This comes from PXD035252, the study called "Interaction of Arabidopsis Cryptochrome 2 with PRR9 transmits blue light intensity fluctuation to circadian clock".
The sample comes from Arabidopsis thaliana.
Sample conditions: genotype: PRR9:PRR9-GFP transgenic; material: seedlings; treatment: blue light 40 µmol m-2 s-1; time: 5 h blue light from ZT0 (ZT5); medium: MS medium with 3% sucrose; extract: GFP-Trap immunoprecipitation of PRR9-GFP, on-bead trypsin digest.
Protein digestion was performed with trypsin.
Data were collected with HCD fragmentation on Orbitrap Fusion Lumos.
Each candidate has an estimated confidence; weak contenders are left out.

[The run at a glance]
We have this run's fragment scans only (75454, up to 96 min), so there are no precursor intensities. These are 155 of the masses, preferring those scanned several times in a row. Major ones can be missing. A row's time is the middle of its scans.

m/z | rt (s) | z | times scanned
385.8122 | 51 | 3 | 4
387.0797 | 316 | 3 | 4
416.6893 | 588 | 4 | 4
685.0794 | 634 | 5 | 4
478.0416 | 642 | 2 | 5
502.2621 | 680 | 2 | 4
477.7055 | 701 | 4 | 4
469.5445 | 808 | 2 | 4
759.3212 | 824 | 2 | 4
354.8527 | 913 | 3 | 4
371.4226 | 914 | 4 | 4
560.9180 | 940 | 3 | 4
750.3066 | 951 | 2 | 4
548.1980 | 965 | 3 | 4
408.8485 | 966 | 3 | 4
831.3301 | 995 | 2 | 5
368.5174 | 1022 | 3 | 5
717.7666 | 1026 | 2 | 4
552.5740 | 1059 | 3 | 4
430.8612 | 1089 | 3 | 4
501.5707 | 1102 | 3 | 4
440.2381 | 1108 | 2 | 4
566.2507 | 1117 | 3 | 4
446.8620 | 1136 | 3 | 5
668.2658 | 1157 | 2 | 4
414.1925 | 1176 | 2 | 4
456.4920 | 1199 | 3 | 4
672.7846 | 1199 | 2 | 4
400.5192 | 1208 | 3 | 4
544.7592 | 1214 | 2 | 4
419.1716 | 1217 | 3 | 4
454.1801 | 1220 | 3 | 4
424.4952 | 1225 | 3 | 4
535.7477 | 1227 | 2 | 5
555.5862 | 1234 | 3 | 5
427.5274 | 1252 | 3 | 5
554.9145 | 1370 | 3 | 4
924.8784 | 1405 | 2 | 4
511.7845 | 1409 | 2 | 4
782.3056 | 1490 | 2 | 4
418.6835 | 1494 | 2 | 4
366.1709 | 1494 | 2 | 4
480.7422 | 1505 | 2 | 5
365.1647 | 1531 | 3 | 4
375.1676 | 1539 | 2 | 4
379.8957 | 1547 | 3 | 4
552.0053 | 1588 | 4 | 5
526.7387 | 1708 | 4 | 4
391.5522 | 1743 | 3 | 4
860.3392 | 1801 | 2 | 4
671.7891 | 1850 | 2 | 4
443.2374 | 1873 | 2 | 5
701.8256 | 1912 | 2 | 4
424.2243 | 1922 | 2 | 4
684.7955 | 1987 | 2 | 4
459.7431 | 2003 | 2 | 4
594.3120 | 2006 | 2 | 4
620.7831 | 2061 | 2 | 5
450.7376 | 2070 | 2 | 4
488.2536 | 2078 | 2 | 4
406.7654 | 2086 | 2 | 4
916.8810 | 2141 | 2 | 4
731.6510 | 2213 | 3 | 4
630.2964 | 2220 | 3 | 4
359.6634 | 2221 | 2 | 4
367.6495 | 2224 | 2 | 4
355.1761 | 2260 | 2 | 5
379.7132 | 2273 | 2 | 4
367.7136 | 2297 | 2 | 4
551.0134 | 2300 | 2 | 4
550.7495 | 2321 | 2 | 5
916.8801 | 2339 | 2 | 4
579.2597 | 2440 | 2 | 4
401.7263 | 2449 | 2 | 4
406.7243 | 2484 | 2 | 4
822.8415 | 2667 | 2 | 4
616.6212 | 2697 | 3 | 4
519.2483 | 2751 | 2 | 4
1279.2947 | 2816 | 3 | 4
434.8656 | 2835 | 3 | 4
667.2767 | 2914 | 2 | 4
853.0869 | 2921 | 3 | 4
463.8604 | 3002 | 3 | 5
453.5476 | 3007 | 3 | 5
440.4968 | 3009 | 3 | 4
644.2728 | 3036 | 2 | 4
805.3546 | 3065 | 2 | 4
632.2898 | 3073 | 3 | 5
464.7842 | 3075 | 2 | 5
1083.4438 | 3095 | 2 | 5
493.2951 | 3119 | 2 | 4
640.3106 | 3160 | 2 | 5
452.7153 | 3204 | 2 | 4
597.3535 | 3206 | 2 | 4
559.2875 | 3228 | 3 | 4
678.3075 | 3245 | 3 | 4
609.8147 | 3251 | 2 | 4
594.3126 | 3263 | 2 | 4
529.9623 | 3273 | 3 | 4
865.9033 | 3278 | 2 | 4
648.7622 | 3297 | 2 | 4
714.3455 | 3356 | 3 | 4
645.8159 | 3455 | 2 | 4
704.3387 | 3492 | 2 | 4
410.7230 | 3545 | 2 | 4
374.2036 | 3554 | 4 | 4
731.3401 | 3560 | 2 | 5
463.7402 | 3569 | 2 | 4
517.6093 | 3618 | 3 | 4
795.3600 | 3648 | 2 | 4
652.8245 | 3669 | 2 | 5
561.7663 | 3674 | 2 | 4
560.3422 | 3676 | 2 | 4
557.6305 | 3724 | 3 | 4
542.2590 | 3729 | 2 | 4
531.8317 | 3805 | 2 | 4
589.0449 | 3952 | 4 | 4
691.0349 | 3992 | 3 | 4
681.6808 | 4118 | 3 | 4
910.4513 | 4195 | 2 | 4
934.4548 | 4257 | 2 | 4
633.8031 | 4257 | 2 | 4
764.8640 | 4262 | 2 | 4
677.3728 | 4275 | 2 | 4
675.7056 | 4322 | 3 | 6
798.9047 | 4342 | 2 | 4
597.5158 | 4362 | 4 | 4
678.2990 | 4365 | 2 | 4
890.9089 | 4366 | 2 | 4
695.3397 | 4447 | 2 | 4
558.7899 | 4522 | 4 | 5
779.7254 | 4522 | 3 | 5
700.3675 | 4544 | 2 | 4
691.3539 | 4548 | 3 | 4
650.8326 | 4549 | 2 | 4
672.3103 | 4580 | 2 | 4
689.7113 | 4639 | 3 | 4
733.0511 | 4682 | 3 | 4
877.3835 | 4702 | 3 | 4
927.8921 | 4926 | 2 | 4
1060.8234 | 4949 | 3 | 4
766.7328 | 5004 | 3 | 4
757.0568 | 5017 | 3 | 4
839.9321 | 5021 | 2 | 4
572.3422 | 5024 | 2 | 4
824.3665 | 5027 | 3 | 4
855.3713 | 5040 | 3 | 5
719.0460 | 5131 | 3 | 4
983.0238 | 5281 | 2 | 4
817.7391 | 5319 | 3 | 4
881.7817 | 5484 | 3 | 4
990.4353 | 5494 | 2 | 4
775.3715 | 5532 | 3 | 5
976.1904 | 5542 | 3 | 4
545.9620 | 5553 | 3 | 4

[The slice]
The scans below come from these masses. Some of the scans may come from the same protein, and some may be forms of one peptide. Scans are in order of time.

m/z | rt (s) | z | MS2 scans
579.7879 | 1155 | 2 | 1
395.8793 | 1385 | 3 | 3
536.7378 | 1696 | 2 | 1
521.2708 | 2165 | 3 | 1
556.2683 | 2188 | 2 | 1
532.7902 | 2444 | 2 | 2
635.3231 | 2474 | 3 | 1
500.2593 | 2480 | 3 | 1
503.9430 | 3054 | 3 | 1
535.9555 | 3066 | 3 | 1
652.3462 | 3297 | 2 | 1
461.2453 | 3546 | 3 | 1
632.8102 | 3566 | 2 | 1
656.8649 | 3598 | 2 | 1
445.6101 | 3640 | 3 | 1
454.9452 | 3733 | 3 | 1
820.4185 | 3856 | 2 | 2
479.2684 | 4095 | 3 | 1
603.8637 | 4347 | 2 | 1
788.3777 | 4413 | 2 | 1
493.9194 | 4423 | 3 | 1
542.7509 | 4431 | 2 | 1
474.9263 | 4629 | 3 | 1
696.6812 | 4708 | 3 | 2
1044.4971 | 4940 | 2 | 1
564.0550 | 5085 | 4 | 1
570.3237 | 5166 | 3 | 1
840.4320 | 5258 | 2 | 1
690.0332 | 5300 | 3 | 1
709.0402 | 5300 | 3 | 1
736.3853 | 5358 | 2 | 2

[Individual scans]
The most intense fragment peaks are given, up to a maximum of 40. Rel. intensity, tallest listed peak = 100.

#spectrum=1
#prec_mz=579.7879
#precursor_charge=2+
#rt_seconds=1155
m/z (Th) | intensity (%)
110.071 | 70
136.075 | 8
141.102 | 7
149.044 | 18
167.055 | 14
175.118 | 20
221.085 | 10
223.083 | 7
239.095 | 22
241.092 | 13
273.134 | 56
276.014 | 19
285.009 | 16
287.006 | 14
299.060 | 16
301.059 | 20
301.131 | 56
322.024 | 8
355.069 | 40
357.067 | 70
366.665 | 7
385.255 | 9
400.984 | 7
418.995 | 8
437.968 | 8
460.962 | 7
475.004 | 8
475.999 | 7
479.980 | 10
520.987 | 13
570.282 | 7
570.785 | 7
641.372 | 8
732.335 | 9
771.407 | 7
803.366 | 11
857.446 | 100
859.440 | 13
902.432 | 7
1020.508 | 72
Assigned peaks: y1 at 175.118, y3 at 385.255, y5 at 641.372, y7 at 857.446, y8 at 1020.508, b2 at 301.131, a2 at 273.134, prec-H2O²⁺ at 570.282, imm. H at 110.071, imm. Y at 136.075, prec-H2O²⁺ 13C at 570.785
Likeliest peptide: HYSEQQPLR isolated at M+1 - 98%
From: ARM repeat superfamily protein (Q9LHK2)

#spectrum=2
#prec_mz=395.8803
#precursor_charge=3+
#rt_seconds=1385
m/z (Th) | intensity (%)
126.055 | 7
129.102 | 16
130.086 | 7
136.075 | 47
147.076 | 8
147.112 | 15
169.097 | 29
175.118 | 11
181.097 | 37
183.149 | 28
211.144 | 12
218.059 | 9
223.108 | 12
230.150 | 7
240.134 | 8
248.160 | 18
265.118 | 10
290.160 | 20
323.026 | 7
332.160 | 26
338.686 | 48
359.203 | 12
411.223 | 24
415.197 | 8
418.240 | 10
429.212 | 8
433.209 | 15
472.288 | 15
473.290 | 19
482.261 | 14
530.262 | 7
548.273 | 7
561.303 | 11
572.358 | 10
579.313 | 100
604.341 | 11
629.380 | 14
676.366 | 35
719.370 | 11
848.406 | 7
Assigned peaks: none made
Likeliest peptide: no peptide assigned

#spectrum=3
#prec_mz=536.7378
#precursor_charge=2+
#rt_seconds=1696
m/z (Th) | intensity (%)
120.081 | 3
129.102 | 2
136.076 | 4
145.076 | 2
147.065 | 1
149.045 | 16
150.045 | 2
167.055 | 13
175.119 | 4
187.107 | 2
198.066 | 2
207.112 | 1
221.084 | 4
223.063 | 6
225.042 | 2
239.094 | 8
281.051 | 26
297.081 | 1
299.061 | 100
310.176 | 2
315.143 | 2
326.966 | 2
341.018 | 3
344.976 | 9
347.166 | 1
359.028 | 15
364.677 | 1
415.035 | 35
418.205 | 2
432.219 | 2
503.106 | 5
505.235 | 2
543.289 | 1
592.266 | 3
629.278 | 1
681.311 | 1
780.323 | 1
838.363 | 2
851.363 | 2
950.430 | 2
Assigned peaks: y1 at 175.119, y8 at 838.363, a2 at 207.112, imm. F at 120.081, imm. Y at 136.076
Likeliest peptide: FSGGYSDSPR - 60%
From: FIP2 (AXX17_At4g20130, A0A178UUN7), if the peptide is right

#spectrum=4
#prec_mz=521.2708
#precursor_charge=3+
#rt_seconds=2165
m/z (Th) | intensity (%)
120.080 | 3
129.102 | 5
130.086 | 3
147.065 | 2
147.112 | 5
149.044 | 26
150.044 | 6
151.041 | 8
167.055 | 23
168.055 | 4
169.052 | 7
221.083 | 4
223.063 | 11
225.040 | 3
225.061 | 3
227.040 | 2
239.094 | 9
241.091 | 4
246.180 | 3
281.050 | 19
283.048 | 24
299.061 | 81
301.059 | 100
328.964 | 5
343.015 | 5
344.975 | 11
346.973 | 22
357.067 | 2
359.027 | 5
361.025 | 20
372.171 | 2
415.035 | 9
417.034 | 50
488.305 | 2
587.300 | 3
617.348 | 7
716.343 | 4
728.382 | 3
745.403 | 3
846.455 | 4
Assigned peaks: y1 at 147.112, y2 at 246.180, y4 at 488.305, y5 at 617.348, y6 at 745.403, y7 at 846.455, b5 at 587.300, b6 at 716.343, y1-H2O at 129.102, y1-NH3 at 130.086, y6-NH3 at 728.382
Likeliest peptide: KLEESETQEEIVK - 90%
From: F10B6.11 (Q9LQV9)

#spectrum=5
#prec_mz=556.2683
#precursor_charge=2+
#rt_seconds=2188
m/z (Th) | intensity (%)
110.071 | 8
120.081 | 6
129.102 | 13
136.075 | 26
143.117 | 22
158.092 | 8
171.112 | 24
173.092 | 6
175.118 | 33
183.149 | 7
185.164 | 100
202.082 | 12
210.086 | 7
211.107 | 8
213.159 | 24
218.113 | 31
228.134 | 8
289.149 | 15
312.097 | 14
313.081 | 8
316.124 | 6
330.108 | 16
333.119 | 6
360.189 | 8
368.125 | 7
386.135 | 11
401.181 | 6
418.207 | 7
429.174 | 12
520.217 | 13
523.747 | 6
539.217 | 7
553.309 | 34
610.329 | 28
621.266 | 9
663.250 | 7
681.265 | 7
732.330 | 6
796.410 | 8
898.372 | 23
Assigned peaks: y1 at 175.118, y5 at 553.309, y6 at 610.329, y7 at 796.410, b2 at 202.082, b3 at 316.124, y1-NH3 at 158.092
Likeliest peptide: NSNWGPPPSR - 99%
From: F10B6.11 (Q9LQV9)

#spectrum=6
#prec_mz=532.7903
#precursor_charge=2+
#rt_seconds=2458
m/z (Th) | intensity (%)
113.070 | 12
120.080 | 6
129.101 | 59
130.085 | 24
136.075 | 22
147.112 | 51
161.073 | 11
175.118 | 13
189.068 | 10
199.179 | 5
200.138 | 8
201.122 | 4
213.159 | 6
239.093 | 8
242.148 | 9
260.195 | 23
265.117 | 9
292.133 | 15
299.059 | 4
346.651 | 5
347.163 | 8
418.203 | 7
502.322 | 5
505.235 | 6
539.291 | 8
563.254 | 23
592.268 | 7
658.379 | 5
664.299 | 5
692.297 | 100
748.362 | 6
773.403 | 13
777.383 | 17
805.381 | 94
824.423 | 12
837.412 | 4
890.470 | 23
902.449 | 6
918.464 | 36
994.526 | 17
Assigned peaks: y1 at 147.112, y2 at 260.195, y4 at 502.322, b4 at 563.254, b5 at 692.297, b5²⁺ at 346.651, b6 at 805.381, b7 at 918.464, y1-H2O at 129.101, y1-NH3 at 130.085, a5 at 664.299, a6 at 777.383, a7 at 890.470, imm. Y at 136.075
Likeliest peptide: ERYNELLK - 60%
From: Ypt/Rab-GAP domain of gyp1p superfamily protein (At3g59570, A0A1I9LM99), if the peptide is right

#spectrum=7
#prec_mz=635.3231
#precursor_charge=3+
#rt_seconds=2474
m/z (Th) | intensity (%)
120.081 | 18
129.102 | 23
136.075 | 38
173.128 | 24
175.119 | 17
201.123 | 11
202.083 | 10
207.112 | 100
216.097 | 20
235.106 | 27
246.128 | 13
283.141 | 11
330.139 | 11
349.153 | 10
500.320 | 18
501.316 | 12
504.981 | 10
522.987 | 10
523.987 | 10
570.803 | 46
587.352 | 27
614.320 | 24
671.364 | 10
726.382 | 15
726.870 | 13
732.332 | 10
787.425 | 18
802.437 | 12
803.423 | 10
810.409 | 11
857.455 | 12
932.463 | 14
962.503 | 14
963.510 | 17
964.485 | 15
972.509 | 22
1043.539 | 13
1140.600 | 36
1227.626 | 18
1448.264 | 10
Assigned peaks: y4 at 500.320, y5 at 587.352, y7 at 787.425, y9 at 972.509, y10 at 1043.539, y11 at 1140.600, y11²⁺ at 570.803, y12 at 1227.626, y12²⁺ at 614.320, b2 at 235.106, b3 at 349.153, b9 at 932.463, y1-H2O at 129.102, y14-NH3²⁺ at 726.382, a2 at 207.112, internal LS-CO at 173.128, internal LS at 201.123, internal NS at 202.083, internal SQ at 216.097, internal PAN at 283.141, internal NSQ at 330.139, imm. F at 120.081
Likeliest peptide: SFNSQLSPANAAESPQKK - 99%
From: ARM repeat superfamily protein (Q9LHK2)

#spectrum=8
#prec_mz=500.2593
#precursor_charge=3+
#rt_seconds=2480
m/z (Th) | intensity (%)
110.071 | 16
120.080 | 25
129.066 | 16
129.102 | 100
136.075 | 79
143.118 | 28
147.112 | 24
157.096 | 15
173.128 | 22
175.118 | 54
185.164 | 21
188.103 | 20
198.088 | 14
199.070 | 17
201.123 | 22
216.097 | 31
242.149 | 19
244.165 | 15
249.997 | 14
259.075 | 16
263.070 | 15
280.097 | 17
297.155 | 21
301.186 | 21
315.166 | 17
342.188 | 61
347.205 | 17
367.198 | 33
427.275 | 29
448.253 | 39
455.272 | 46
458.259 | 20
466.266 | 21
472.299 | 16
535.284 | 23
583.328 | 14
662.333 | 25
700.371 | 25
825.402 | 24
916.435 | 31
Assigned peaks: y1 at 147.112, y3 at 367.198, y4 at 466.266, y5²⁺ at 315.166, y6 at 700.371, y8 at 916.435, b3 at 342.188, b4 at 455.272, b5 at 583.328, y1-H2O at 129.102, y4-H2O at 448.253, a4 at 427.275, imm. Y at 136.075
Likeliest peptide: RGQLQSEAYVGYK - 99%
From: F10B6.11 (Q9LQV9)

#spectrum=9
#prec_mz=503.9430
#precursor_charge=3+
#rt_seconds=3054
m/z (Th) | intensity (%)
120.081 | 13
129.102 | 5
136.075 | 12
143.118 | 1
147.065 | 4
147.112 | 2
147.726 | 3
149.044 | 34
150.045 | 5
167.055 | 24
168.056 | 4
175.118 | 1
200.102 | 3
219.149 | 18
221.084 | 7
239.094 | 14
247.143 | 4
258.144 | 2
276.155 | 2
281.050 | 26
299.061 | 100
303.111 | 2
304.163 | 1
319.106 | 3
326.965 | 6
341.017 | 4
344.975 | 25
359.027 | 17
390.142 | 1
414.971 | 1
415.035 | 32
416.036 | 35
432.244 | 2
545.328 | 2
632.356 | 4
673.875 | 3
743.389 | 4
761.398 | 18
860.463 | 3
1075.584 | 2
Assigned peaks: y1 at 147.112, y2 at 276.155, y4 at 432.244, y6 at 632.356, y1-H2O at 129.102, y2-H2O at 258.144, b7-H2O at 761.398, b8-H2O at 860.463, imm. F at 120.081
Likeliest peptide: LSTSFDKVTVVGEK - 80%

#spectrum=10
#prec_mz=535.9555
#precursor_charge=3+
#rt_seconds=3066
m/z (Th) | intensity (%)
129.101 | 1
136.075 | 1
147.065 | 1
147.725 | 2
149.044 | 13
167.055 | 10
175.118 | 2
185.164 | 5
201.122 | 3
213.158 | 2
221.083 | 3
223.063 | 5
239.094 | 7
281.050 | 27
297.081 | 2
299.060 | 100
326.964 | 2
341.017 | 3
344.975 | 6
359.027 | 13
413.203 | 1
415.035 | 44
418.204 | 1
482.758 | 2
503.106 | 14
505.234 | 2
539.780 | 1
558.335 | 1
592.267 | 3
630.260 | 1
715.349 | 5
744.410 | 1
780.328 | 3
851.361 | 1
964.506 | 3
Assigned peaks: y9 at 964.506, y9²⁺ at 482.758, y10²⁺ at 539.780, b2 at 213.158, y1-H2O at 129.101, a2 at 185.164, imm. Y at 136.075
Likeliest peptide: VIVSENPGDYKGSLK - 60%
From: F10B6.11 (Q9LQV9), if the peptide is right

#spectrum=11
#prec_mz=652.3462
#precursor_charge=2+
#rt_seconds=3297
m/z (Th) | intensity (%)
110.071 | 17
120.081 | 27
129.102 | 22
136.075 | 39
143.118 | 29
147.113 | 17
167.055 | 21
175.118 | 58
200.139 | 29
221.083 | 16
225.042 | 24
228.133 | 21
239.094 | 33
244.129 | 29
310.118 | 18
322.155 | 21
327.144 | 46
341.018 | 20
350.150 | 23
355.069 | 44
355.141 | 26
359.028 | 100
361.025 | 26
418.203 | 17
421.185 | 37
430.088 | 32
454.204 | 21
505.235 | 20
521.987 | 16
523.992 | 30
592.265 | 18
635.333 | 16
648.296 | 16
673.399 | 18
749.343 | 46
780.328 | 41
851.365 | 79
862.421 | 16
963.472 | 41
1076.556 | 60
Assigned peaks: y1 at 175.118, y6 at 648.296, y7 at 749.343, y8 at 862.421, y9 at 963.472, y10 at 1076.556, b2 at 228.133, a2 at 200.139
Likeliest peptide: QVLTLTDEAASR - 99%
From: Iron-sulfur assembly protein IscA-like 1, mitochondrial (At2g16710, Q8LBM4)

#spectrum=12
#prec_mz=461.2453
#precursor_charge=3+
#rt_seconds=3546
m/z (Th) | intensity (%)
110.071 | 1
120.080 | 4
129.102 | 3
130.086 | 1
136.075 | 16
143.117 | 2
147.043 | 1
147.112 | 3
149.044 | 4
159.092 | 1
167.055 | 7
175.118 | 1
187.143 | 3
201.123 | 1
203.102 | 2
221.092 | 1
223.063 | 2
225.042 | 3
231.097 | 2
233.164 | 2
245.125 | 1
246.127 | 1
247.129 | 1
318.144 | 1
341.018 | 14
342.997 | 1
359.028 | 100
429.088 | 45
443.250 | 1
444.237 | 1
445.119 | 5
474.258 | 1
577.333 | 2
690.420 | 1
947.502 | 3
Assigned peaks: y1 at 147.112, y8 at 947.502, y8²⁺ at 474.258, b2 at 221.092, y1-H2O at 129.102, y1-NH3 at 130.086, y4-H2O at 444.237, imm. Y at 136.075
Likeliest peptide: YGTIDELKDTVK - 90%
From: Alpha-amylase 3, chloroplastic (AMY3, Q94A41)

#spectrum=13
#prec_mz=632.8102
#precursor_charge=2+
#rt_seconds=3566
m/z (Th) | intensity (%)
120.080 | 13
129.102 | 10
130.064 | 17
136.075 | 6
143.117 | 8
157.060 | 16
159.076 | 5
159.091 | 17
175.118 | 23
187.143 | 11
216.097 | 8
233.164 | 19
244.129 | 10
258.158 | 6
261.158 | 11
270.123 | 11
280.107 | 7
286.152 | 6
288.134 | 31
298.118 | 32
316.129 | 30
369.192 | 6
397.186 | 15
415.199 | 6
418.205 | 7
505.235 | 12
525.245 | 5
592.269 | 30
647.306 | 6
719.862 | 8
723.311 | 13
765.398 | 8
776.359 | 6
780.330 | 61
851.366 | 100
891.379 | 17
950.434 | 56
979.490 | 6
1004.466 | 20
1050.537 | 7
Assigned peaks: y1 at 175.118, y5 at 647.306, y6 at 776.359, y7 at 891.379, y8 at 1004.466, b2 at 261.158, y2-NH3 at 286.152, a2 at 233.164, imm. F at 120.080
Likeliest peptide: FLLDENETQR - 99%
From: ARM repeat superfamily protein (Q9LHK2)

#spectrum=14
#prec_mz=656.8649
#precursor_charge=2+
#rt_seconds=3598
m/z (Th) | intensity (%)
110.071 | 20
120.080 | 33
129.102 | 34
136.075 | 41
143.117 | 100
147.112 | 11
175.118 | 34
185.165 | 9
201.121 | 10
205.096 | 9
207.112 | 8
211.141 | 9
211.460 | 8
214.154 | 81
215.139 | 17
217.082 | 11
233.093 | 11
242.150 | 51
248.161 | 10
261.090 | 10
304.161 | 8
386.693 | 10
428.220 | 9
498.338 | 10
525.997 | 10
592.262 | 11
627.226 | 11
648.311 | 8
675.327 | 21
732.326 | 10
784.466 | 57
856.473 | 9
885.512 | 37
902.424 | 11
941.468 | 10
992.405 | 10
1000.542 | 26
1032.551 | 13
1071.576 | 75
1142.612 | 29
Assigned peaks: y1 at 175.118, y7 at 784.466, y8 at 885.512, y9 at 1000.542, y10 at 1071.576, y11 at 1142.612, b2 at 242.150, a1 at 143.117, a2 at 214.154, internal PL at 211.141, internal LT at 215.139, internal DT at 217.082
Likeliest peptide: (cam)-LAADTPLLTGQR - 65%
From: V-type proton ATPase catalytic subunit A (VHA-A, O23654), if the peptide is right

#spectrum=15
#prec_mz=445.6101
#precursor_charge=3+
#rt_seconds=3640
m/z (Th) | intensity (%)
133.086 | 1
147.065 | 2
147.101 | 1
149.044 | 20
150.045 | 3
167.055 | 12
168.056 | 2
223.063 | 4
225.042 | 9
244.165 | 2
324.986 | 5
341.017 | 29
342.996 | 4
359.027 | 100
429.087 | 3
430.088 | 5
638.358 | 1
Assigned peaks: y2 at 244.165, b7 at 638.358
Likeliest peptide: KAGINPGIAIGVPK - 60%
From: hypothetical protein (AT9943_LOCUS8791, A0A7G2EE50), if the peptide is right

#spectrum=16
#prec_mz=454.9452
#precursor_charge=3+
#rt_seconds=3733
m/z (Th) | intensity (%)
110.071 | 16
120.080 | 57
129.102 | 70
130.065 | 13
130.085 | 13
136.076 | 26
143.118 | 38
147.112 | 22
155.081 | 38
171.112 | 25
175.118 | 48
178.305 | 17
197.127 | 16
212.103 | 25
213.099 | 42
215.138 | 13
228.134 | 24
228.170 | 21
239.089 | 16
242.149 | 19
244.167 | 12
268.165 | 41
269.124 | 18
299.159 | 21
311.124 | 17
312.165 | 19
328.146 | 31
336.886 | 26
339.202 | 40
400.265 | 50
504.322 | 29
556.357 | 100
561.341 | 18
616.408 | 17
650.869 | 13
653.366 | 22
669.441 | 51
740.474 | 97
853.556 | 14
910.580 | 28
Assigned peaks: y1 at 175.118, y3 at 400.265, y5 at 556.357, y6 at 669.441, y7 at 740.474, y8 at 853.556, y9 at 910.580, y10²⁺ at 504.322, y11²⁺ at 561.341, b3 at 242.149, internal PGI at 268.165, internal NPG at 269.124, internal PGIA at 339.202
Likeliest peptide: AGINPGIAIGVPKR - 99%
From: hypothetical protein (AT9943_LOCUS8791, A0A7G2EE50)

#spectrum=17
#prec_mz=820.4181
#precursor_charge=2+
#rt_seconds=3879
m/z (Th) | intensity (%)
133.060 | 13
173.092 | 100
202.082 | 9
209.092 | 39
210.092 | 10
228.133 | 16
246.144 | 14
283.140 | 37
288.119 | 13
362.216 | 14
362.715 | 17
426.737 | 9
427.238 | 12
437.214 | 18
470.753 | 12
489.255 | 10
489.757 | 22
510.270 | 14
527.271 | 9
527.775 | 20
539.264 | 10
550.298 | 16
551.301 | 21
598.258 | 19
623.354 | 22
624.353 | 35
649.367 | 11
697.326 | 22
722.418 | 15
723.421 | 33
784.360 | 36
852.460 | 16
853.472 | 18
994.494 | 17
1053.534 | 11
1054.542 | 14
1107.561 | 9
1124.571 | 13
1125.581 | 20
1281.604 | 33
Assigned peaks: y1 at 133.060, y2 at 246.144, b5 at 598.258, b6 at 697.326, b7 at 784.360, b9 at 994.494, b12 at 1281.604, y2-H2O at 228.133, b10-H2O²⁺ at 539.264, internal TGE at 288.119
Likeliest peptide: (cam)-STSQHVSPITGEILN - 65%; STSQH(cam)VSPITGEILN - 10%
From: Small ribosomal subunit protein bS16cy (RPS16-1, O65686), if the peptide is right

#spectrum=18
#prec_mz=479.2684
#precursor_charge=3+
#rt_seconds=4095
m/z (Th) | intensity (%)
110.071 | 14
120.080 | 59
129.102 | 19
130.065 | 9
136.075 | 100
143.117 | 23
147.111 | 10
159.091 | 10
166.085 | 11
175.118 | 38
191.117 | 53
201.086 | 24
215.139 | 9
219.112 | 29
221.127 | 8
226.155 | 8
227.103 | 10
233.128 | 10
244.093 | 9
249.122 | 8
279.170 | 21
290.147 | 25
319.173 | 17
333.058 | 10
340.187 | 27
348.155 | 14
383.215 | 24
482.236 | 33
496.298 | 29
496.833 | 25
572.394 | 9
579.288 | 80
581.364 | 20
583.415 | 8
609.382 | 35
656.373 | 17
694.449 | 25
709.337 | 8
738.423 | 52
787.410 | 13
Assigned peaks: y1 at 175.118, y3 at 319.173, y4 at 482.236, y5 at 579.288, y5²⁺ at 290.147, b5 at 581.364, b6 at 694.449, internal IPE at 340.187, imm. Y at 136.075
Likeliest peptide: KIIPELYPYGSR - 99%
From: Glucose-6-phosphate 1-dehydrogenase 1, chloroplastic (G6PD1, Q43727)

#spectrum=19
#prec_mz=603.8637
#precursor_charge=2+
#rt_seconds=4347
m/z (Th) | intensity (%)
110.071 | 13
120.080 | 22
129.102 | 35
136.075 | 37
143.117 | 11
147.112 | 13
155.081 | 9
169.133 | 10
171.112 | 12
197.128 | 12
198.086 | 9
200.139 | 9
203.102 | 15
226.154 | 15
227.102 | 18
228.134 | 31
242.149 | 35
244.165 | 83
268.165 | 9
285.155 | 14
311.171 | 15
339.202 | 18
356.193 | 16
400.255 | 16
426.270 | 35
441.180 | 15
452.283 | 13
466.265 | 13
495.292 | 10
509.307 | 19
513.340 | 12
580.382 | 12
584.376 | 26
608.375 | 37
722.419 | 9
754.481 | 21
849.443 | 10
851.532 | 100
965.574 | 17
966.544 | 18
Against scan 16, the neutral mass is about 156.10 Da lighter. The peaks in common include that scan's b3. Shifted by that mass: scan 16's y3 to 244.165 (y2 here), y5 to 400.255 (y4 here), y6 to 513.340 (y5 here), y7 to 584.376 (y6 here), y9 to 754.481 (y8 here).
Assigned peaks: y1 at 147.112, y2 at 244.165, y4 at 400.255, y5 at 513.340, y6 at 584.376, y8 at 754.481, y9 at 851.532, y9²⁺ at 426.270, y10 at 965.574, b3 at 242.149, b4 at 356.193, y1-H2O at 129.102, y2-H2O at 226.154, internal GI-CO at 143.117, internal PG at 155.081, internal VP-CO at 169.133, internal GI at 171.112, internal VP at 197.128, internal IN-CO at 200.139, internal IN at 228.134, internal PGI at 268.165, internal GIN at 285.155, internal PGIA at 339.202, internal PGIAI at 452.283, internal PGIAIG at 509.307
Likeliest peptide: AGINPGIAIGVPK - 99%
From: hypothetical protein (AT9943_LOCUS8791, A0A7G2EE50)

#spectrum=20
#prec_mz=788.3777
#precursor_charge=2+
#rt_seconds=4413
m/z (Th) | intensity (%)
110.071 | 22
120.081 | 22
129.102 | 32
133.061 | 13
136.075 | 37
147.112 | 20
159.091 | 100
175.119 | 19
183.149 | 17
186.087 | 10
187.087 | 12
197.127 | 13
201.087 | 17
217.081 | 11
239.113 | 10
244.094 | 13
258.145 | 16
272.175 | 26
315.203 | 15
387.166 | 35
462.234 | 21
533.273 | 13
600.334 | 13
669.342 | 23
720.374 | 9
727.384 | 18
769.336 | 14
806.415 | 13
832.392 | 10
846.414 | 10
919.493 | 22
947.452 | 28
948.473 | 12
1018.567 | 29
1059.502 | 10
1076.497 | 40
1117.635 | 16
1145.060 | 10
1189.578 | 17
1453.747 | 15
Assigned peaks: y1 at 147.112, y3 at 462.234, y4 at 533.273, y7 at 846.414, y8 at 947.452, y9 at 1076.497, y10 at 1189.578, b2 at 201.087, b3 at 387.166, y1-H2O at 129.102, y2-H2O at 258.145, imm. W at 159.091
Likeliest peptide: AEWIETQNAAWEK - 99%
From: ABC transporter F family member 5 (ABCF5, Q9LV93)

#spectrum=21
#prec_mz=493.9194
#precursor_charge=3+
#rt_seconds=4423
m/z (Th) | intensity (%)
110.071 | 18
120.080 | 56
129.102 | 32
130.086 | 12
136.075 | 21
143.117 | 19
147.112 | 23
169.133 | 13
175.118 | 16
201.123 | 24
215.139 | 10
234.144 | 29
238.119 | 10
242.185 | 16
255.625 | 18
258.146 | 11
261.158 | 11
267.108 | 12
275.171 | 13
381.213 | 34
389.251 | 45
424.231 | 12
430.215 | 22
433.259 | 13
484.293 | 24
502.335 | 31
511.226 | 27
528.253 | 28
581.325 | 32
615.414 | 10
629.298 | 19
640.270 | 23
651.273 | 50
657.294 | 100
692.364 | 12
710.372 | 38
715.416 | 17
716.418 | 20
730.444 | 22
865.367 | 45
Assigned peaks: y1 at 147.112, y2 at 234.144, y3 at 381.213, y5 at 581.325, y6 at 710.372, b4 at 528.253, b5 at 657.294, y1-H2O at 129.102, y1-NH3 at 130.086, y6-H2O at 692.364, b4-NH3 at 511.226, b4-H2O²⁺ at 255.625, b5-NH3 at 640.270, a5 at 629.298, internal SL at 201.123, internal LF at 261.158, imm. F at 120.080
Likeliest peptide: QRQDEIESLFSK - 99%
From: ABC transporter F family member 5 (ABCF5, Q9LV93)
Likely interfering peptide: TRYDDVDLITIR, 3+, precursor 493.93. Ions: y1 at 175.118, y3 at 389.251, y4 at 502.335, y5 at 615.414, b5 at 651.273, y6 at 730.444, b7 at 865.367

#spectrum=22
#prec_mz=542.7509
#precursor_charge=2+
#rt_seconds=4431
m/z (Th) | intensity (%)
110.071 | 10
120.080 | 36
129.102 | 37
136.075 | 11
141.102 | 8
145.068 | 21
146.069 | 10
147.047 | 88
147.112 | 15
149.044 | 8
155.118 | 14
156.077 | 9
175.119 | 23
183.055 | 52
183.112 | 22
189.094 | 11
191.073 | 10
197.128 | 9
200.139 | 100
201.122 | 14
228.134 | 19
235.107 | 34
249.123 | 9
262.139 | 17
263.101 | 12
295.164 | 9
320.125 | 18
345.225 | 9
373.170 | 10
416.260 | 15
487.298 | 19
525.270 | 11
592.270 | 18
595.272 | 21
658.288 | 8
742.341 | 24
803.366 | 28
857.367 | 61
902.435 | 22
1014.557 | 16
Assigned peaks: y1 at 147.112, y2 at 262.139, y5 at 595.272, y6 at 742.341, y7 at 857.367, b2 at 228.134, y1-H2O at 129.102, y3-H2O at 373.170, a2 at 200.139, internal DFG at 320.125, imm. F at 120.080
Likeliest peptide: NIDFGFEDK - 99%
From: ABC transporter F family member 5 (ABCF5, Q9LV93)

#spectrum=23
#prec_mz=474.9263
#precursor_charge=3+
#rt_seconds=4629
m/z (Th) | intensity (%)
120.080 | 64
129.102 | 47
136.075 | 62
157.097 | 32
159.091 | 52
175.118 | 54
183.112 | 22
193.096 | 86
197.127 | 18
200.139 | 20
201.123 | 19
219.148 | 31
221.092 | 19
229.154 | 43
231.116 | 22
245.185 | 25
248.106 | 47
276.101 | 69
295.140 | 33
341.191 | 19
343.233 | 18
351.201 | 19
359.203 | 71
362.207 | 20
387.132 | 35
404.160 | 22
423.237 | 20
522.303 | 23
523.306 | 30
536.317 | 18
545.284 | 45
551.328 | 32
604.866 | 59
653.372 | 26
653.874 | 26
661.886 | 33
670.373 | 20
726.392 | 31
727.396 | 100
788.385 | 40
Assigned peaks: y1 at 175.118, y3 at 359.203, y4 at 545.284, y6 at 788.385, b6 at 536.317, y3-H2O at 341.191, internal PPGV at 351.201, imm. W at 159.091
Likeliest peptide: GKPPGVVGWWPSR - 90%
From: Alpha-amylase 3, chloroplastic (AMY3, Q94A41)

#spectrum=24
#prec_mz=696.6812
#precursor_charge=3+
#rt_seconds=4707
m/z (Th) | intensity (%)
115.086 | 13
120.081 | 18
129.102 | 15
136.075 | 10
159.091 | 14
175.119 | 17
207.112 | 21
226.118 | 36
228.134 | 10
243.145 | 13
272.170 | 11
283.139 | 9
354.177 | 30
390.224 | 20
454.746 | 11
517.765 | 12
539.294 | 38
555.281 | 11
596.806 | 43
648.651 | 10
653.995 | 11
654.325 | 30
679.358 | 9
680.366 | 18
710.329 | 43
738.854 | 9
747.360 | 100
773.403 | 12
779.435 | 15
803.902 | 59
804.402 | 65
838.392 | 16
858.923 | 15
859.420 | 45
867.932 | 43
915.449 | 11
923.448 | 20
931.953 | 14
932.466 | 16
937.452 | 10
Assigned peaks: y1 at 175.119, y2 at 272.170, y9²⁺ at 539.294, y10²⁺ at 596.806, y11²⁺ at 654.325, y12²⁺ at 747.360, y13²⁺ at 803.902, y14²⁺ at 867.932, y15²⁺ at 931.953, y16³⁺ at 653.995, b3 at 226.118, b4 at 354.177, y6-NH3 at 773.403, y12-NH3²⁺ at 738.854, y14-H2O²⁺ at 858.923, y14-NH3²⁺ at 859.420, y15-NH3²⁺ at 923.448, internal GPQ at 283.139, imm. F at 120.081, imm. W at 159.091, y13²⁺ 13C at 804.402
Likeliest peptide: AGPQQIWDDSTVNTFRPR - 99%
From: ARM repeat superfamily protein (Q9LHK2)

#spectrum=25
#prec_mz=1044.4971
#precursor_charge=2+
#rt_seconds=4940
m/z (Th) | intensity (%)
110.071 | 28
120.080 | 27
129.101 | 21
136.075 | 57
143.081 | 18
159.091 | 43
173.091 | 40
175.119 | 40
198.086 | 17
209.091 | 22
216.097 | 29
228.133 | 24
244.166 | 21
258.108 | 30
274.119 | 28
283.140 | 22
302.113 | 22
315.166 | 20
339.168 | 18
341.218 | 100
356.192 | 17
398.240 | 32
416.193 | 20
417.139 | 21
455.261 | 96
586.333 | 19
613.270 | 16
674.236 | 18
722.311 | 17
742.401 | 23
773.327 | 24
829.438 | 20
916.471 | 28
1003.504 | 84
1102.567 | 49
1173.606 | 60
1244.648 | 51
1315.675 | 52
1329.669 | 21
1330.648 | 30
Assigned peaks: y2 at 244.166, y3 at 341.218, y4 at 398.240, y5 at 455.261, y8 at 742.401, y9 at 829.438, y10 at 916.471, y11 at 1003.504, y12 at 1102.567, y13 at 1173.606, y14 at 1244.648, y15 at 1315.675, b2 at 143.081, b3 at 258.108, b6 at 674.236, y1-H2O at 129.101, internal DW-CO at 274.119, internal DW at 302.113, internal TVGG at 315.166, internal DWD at 417.139, imm. W at 159.091
Likeliest peptide: AADWDDVAAAVSSSSTVGGPPK - 99%
From: FIP2 (AXX17_At4g20130, A0A178UUN7)

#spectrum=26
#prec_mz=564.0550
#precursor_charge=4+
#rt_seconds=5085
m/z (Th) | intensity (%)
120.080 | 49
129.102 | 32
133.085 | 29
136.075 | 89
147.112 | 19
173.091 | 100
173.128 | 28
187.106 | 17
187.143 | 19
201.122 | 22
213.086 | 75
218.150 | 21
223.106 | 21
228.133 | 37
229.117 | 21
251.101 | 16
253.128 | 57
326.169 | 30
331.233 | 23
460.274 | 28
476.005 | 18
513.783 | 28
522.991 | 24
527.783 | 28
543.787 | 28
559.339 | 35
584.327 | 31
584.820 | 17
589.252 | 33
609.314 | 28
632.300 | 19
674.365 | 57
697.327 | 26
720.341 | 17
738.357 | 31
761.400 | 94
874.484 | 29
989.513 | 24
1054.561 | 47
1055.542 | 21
Assigned peaks: y1 at 147.112, y2 at 218.150, y3 at 331.233, y4 at 460.274, y5 at 559.339, y6 at 674.365, y7 at 761.400, y8 at 874.484, y9 at 989.513, y10²⁺ at 543.787, b8 at 1054.561, b8²⁺ at 527.783, b9²⁺ at 584.327, y1-H2O at 129.102, y2-NH3 at 201.122, internal PD at 213.086, internal SY-CO at 223.106, internal DL at 229.117, internal SY at 251.101, internal LPD at 326.169, imm. F at 120.080, imm. Y at 136.075
Likeliest peptide: (cam)-KKFETLSYLPDLSDVELAK - 45%; KKFE(cam)TLSYLPDLSDVELAK - 20%; KK(cam)FETLSYLPDLSDVELAK - 5%
From: Ribulose bisphosphate carboxylase small subunit 2B, chloroplastic (RBCS-2B, P10797) (or a close relative), if the peptide is right

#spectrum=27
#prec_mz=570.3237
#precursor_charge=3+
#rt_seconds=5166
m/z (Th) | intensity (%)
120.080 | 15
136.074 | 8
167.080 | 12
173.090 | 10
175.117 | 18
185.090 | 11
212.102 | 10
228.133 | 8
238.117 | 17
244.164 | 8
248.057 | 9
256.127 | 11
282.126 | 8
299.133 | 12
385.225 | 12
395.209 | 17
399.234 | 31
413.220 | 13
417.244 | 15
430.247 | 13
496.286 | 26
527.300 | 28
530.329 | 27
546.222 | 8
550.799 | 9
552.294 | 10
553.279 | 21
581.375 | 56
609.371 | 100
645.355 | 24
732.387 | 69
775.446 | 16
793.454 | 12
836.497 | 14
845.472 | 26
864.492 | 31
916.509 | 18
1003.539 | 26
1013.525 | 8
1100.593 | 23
Assigned peaks: y1 at 175.117, y3 at 417.244, y4 at 530.329, y5 at 645.355, y6 at 732.387, y7 at 845.472, y8 at 916.509, y9 at 1003.539, y10 at 1100.593, y10²⁺ at 550.799, b3 at 399.234, b4 at 496.286, b5 at 609.371, b7 at 793.454, b8 at 864.492, b7-H2O at 775.446, a5 at 581.375, a8 at 836.497, internal PS-H2O at 167.080, internal PS at 185.090, internal PSA-H2O at 238.117, internal PSA at 256.127
Likeliest peptide: RIEPIPSALSDIIER - 99%
From: F10B6.11 (Q9LQV9)

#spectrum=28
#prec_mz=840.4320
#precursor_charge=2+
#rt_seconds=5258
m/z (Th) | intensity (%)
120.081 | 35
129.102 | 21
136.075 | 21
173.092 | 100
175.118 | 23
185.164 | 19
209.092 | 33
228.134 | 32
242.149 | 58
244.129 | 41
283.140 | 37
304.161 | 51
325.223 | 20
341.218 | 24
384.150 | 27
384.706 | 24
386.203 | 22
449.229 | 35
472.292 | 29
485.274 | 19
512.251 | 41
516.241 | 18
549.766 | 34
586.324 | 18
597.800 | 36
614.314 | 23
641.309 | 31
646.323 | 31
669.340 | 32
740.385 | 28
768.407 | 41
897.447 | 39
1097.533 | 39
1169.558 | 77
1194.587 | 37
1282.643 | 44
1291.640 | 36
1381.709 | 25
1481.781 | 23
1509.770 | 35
Assigned peaks: y1 at 175.118, y2 at 304.161, y4 at 516.241, y9 at 1097.533, y10 at 1194.587, y10²⁺ at 597.800, y11 at 1291.640, y11²⁺ at 646.323, b2 at 242.149, internal PAN at 283.140, internal WIPD at 512.251, imm. F at 120.081
Likeliest peptide: LQFPPPANWIPDER - 99%
From: F10B6.11 (Q9LQV9)

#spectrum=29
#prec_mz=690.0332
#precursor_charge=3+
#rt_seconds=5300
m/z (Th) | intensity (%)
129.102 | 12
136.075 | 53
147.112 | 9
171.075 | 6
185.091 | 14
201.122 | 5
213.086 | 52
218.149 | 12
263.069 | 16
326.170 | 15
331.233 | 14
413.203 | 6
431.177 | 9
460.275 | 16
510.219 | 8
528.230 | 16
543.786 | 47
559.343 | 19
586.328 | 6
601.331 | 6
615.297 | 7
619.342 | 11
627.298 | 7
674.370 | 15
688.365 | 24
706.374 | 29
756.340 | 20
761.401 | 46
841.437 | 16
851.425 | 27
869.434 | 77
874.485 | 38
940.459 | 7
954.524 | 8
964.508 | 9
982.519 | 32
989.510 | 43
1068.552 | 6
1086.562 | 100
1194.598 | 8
Assigned peaks: y1 at 147.112, y2 at 218.149, y3 at 331.233, y4 at 460.275, y5 at 559.343, y6 at 674.370, y7 at 761.401, y8 at 874.485, y9 at 989.510, y10 at 1086.562, y10²⁺ at 543.786, b5 at 619.342, b6 at 706.374, b7 at 869.434, b8 at 982.519, b10 at 1194.598, y1-H2O at 129.102, y2-NH3 at 201.122, y10-H2O at 1068.552, b5-H2O at 601.331, b6-H2O at 688.365, b7-H2O at 851.425, b8-H2O at 964.508, a7 at 841.437, a8 at 954.524, internal PD-CO at 185.091, internal PD at 213.086, internal LPD at 326.170, internal PDLS at 413.203, internal DLSD at 431.177, internal PDLSD at 528.230, internal PDLSDV at 627.298, imm. Y at 136.075
Likeliest peptide: KFETLSYLPDLSDVELAK - 99%
From: Ribulose bisphosphate carboxylase small subunit 2B, chloroplastic (RBCS-2B, P10797) (or a close relative)

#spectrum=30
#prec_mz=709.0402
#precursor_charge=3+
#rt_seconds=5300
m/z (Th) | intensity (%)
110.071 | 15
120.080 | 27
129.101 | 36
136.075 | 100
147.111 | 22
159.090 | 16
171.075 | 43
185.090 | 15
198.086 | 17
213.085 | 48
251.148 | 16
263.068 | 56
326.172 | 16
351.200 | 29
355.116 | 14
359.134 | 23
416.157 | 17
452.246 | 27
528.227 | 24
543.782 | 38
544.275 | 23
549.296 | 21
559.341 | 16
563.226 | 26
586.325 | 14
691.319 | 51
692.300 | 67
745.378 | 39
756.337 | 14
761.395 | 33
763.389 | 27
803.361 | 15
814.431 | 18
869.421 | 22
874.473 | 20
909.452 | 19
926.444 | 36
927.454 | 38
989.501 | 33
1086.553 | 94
Assigned peaks: y1 at 147.111, y5 at 559.341, y7 at 761.395, y8 at 874.473, y9 at 989.501, y10 at 1086.553, y10²⁺ at 543.782, b6 at 763.389, b7 at 926.444, y1-H2O at 129.101, b6-H2O at 745.378, internal PD-CO at 185.090, internal PD at 213.085, internal PDLSD at 528.227, imm. F at 120.080, imm. Y at 136.075, b7 13C at 927.454
Likeliest peptide: (cam)-KFETLSYLPDLSDVELAK - 15%; KFE(cam)TLSYLPDLSDVELAK - 10%
From: Ribulose bisphosphate carboxylase small subunit 2B, chloroplastic (RBCS-2B, P10797) (or a close relative), if the peptide is right

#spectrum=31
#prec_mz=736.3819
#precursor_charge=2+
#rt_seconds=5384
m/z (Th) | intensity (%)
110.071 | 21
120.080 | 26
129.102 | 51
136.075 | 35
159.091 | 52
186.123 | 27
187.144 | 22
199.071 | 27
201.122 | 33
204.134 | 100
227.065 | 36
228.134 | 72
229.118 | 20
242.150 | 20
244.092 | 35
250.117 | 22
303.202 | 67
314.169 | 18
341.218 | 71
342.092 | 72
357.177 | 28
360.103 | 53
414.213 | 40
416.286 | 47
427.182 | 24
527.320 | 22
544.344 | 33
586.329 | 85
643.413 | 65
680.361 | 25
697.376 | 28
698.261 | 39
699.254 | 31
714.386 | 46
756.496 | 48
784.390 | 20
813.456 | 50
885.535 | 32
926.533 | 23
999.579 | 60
Assigned peaks: y2 at 204.134, y3 at 303.202, y4 at 416.286, y5 at 544.344, y6 at 643.413, y7 at 756.496, y8 at 885.535, y9 at 999.579, b3 at 360.103, y1-H2O at 129.102, y2-H2O at 186.123, y5-NH3 at 527.320, b2-H2O at 227.065, b3-H2O at 342.092, b6-H2O at 698.261, internal DL-CO at 201.122, internal LN at 228.134, internal DL at 229.118, internal QL at 242.150, internal NE at 244.092, internal IVQ at 341.218, internal LNE at 357.177
Likeliest peptide: EDDLNEIVQLVGK - 90%
From: V-type proton ATPase catalytic subunit A (VHA-A, O23654)

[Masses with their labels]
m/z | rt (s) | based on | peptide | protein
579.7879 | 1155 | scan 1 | HYSEQQPLR isolated at M+1 | ARM repeat superfamily protein (Q9LHK2)
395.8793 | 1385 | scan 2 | not assigned | -
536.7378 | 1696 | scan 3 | FSGGYSDSPR (uncertain) | FIP2 (A0A178UUN7), if the peptide is right
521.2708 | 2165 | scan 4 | KLEESETQEEIVK | F10B6.11 (Q9LQV9)
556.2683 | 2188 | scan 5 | NSNWGPPPSR | F10B6.11 (Q9LQV9)
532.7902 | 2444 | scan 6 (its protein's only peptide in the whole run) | ERYNELLK (uncertain) | Ypt/Rab-GAP domain of gyp1p superfamily protein (A0A1I9LM99), if the peptide is right (rests on one peptide)
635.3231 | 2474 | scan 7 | SFNSQLSPANAAESPQKK | ARM repeat superfamily protein (Q9LHK2)
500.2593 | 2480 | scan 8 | RGQLQSEAYVGYK | F10B6.11 (Q9LQV9)
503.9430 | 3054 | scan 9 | LSTSFDKVTVVGEK (uncertain) | -
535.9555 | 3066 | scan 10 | VIVSENPGDYKGSLK (uncertain) | F10B6.11 (Q9LQV9), if the peptide is right
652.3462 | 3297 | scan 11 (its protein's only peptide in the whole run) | QVLTLTDEAASR | At2g16710 (rests on one peptide)
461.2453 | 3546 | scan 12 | YGTIDELKDTVK | AMY3
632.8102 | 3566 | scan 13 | FLLDENETQR | ARM repeat superfamily protein (Q9LHK2)
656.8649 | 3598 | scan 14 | (cam)-LAADTPLLTGQR (uncertain) | VHA-A, if the peptide is right
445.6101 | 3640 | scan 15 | KAGINPGIAIGVPK (uncertain) | hypothetical protein (A0A7G2EE50), if the peptide is right
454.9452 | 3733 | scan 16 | AGINPGIAIGVPKR | hypothetical protein (A0A7G2EE50)
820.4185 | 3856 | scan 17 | (cam)-STSQHVSPITGEILN (uncertain) | RPS16-1, if the peptide is right
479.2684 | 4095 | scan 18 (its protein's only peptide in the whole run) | KIIPELYPYGSR | G6PD1 (rests on one peptide)
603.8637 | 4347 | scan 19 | AGINPGIAIGVPK | hypothetical protein (A0A7G2EE50)
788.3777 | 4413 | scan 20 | AEWIETQNAAWEK | ABCF5
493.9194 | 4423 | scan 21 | QRQDEIESLFSK | ABCF5
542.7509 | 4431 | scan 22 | NIDFGFEDK | ABCF5
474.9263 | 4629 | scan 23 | GKPPGVVGWWPSR | AMY3
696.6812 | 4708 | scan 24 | AGPQQIWDDSTVNTFRPR | ARM repeat superfamily protein (Q9LHK2)
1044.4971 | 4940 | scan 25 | AADWDDVAAAVSSSSTVGGPPK | FIP2 (A0A178UUN7)
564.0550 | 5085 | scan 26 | (cam)-KKFETLSYLPDLSDVELAK (only a guess) | RBCS-2B (or a close relative), if the peptide is right
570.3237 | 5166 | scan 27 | RIEPIPSALSDIIER | F10B6.11 (Q9LQV9)
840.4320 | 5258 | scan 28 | LQFPPPANWIPDER | F10B6.11 (Q9LQV9)
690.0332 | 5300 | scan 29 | KFETLSYLPDLSDVELAK | RBCS-2B (or a close relative)
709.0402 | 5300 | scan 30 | (cam)-KFETLSYLPDLSDVELAK (only a guess) | RBCS-2B (or a close relative), if the peptide is right
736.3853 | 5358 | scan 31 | EDDLNEIVQLVGK | VHA-A

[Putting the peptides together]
- Scans 1, 7, 13 and 24: 4 peptides of ARM repeat superfamily protein (Q9LHK2). These scans cover residues 247-264, 391-408, 417-425 and 938-947 of its 1213 residues.
- Scans 4, 5, 8, 27 and 28: 5 peptides of F10B6.11 (Q9LQV9). These scans cover residues 16-29, 198-210, 289-301, 356-370 and 479-488 of its 625 residues. Scan 10 may belong here too.
- Scans 12 and 23: 2 peptides of Alpha-amylase 3, chloroplastic (AMY3, Q94A41). These scans cover residues 557-568 and 753-765 of its 887 residues.
- Scans 16 and 19: 2 peptides of hypothetical protein (AT9943_LOCUS8791, A0A7G2EE50). These scans cover residues 506-519 of its 537 residues. Scan 15 may belong here too.
- Scans 20, 21 and 22: 3 peptides of ABC transporter F family member 5 (ABCF5, Q9LV93). These scans cover residues 60-71, 349-361 and 429-437 of its 692 residues.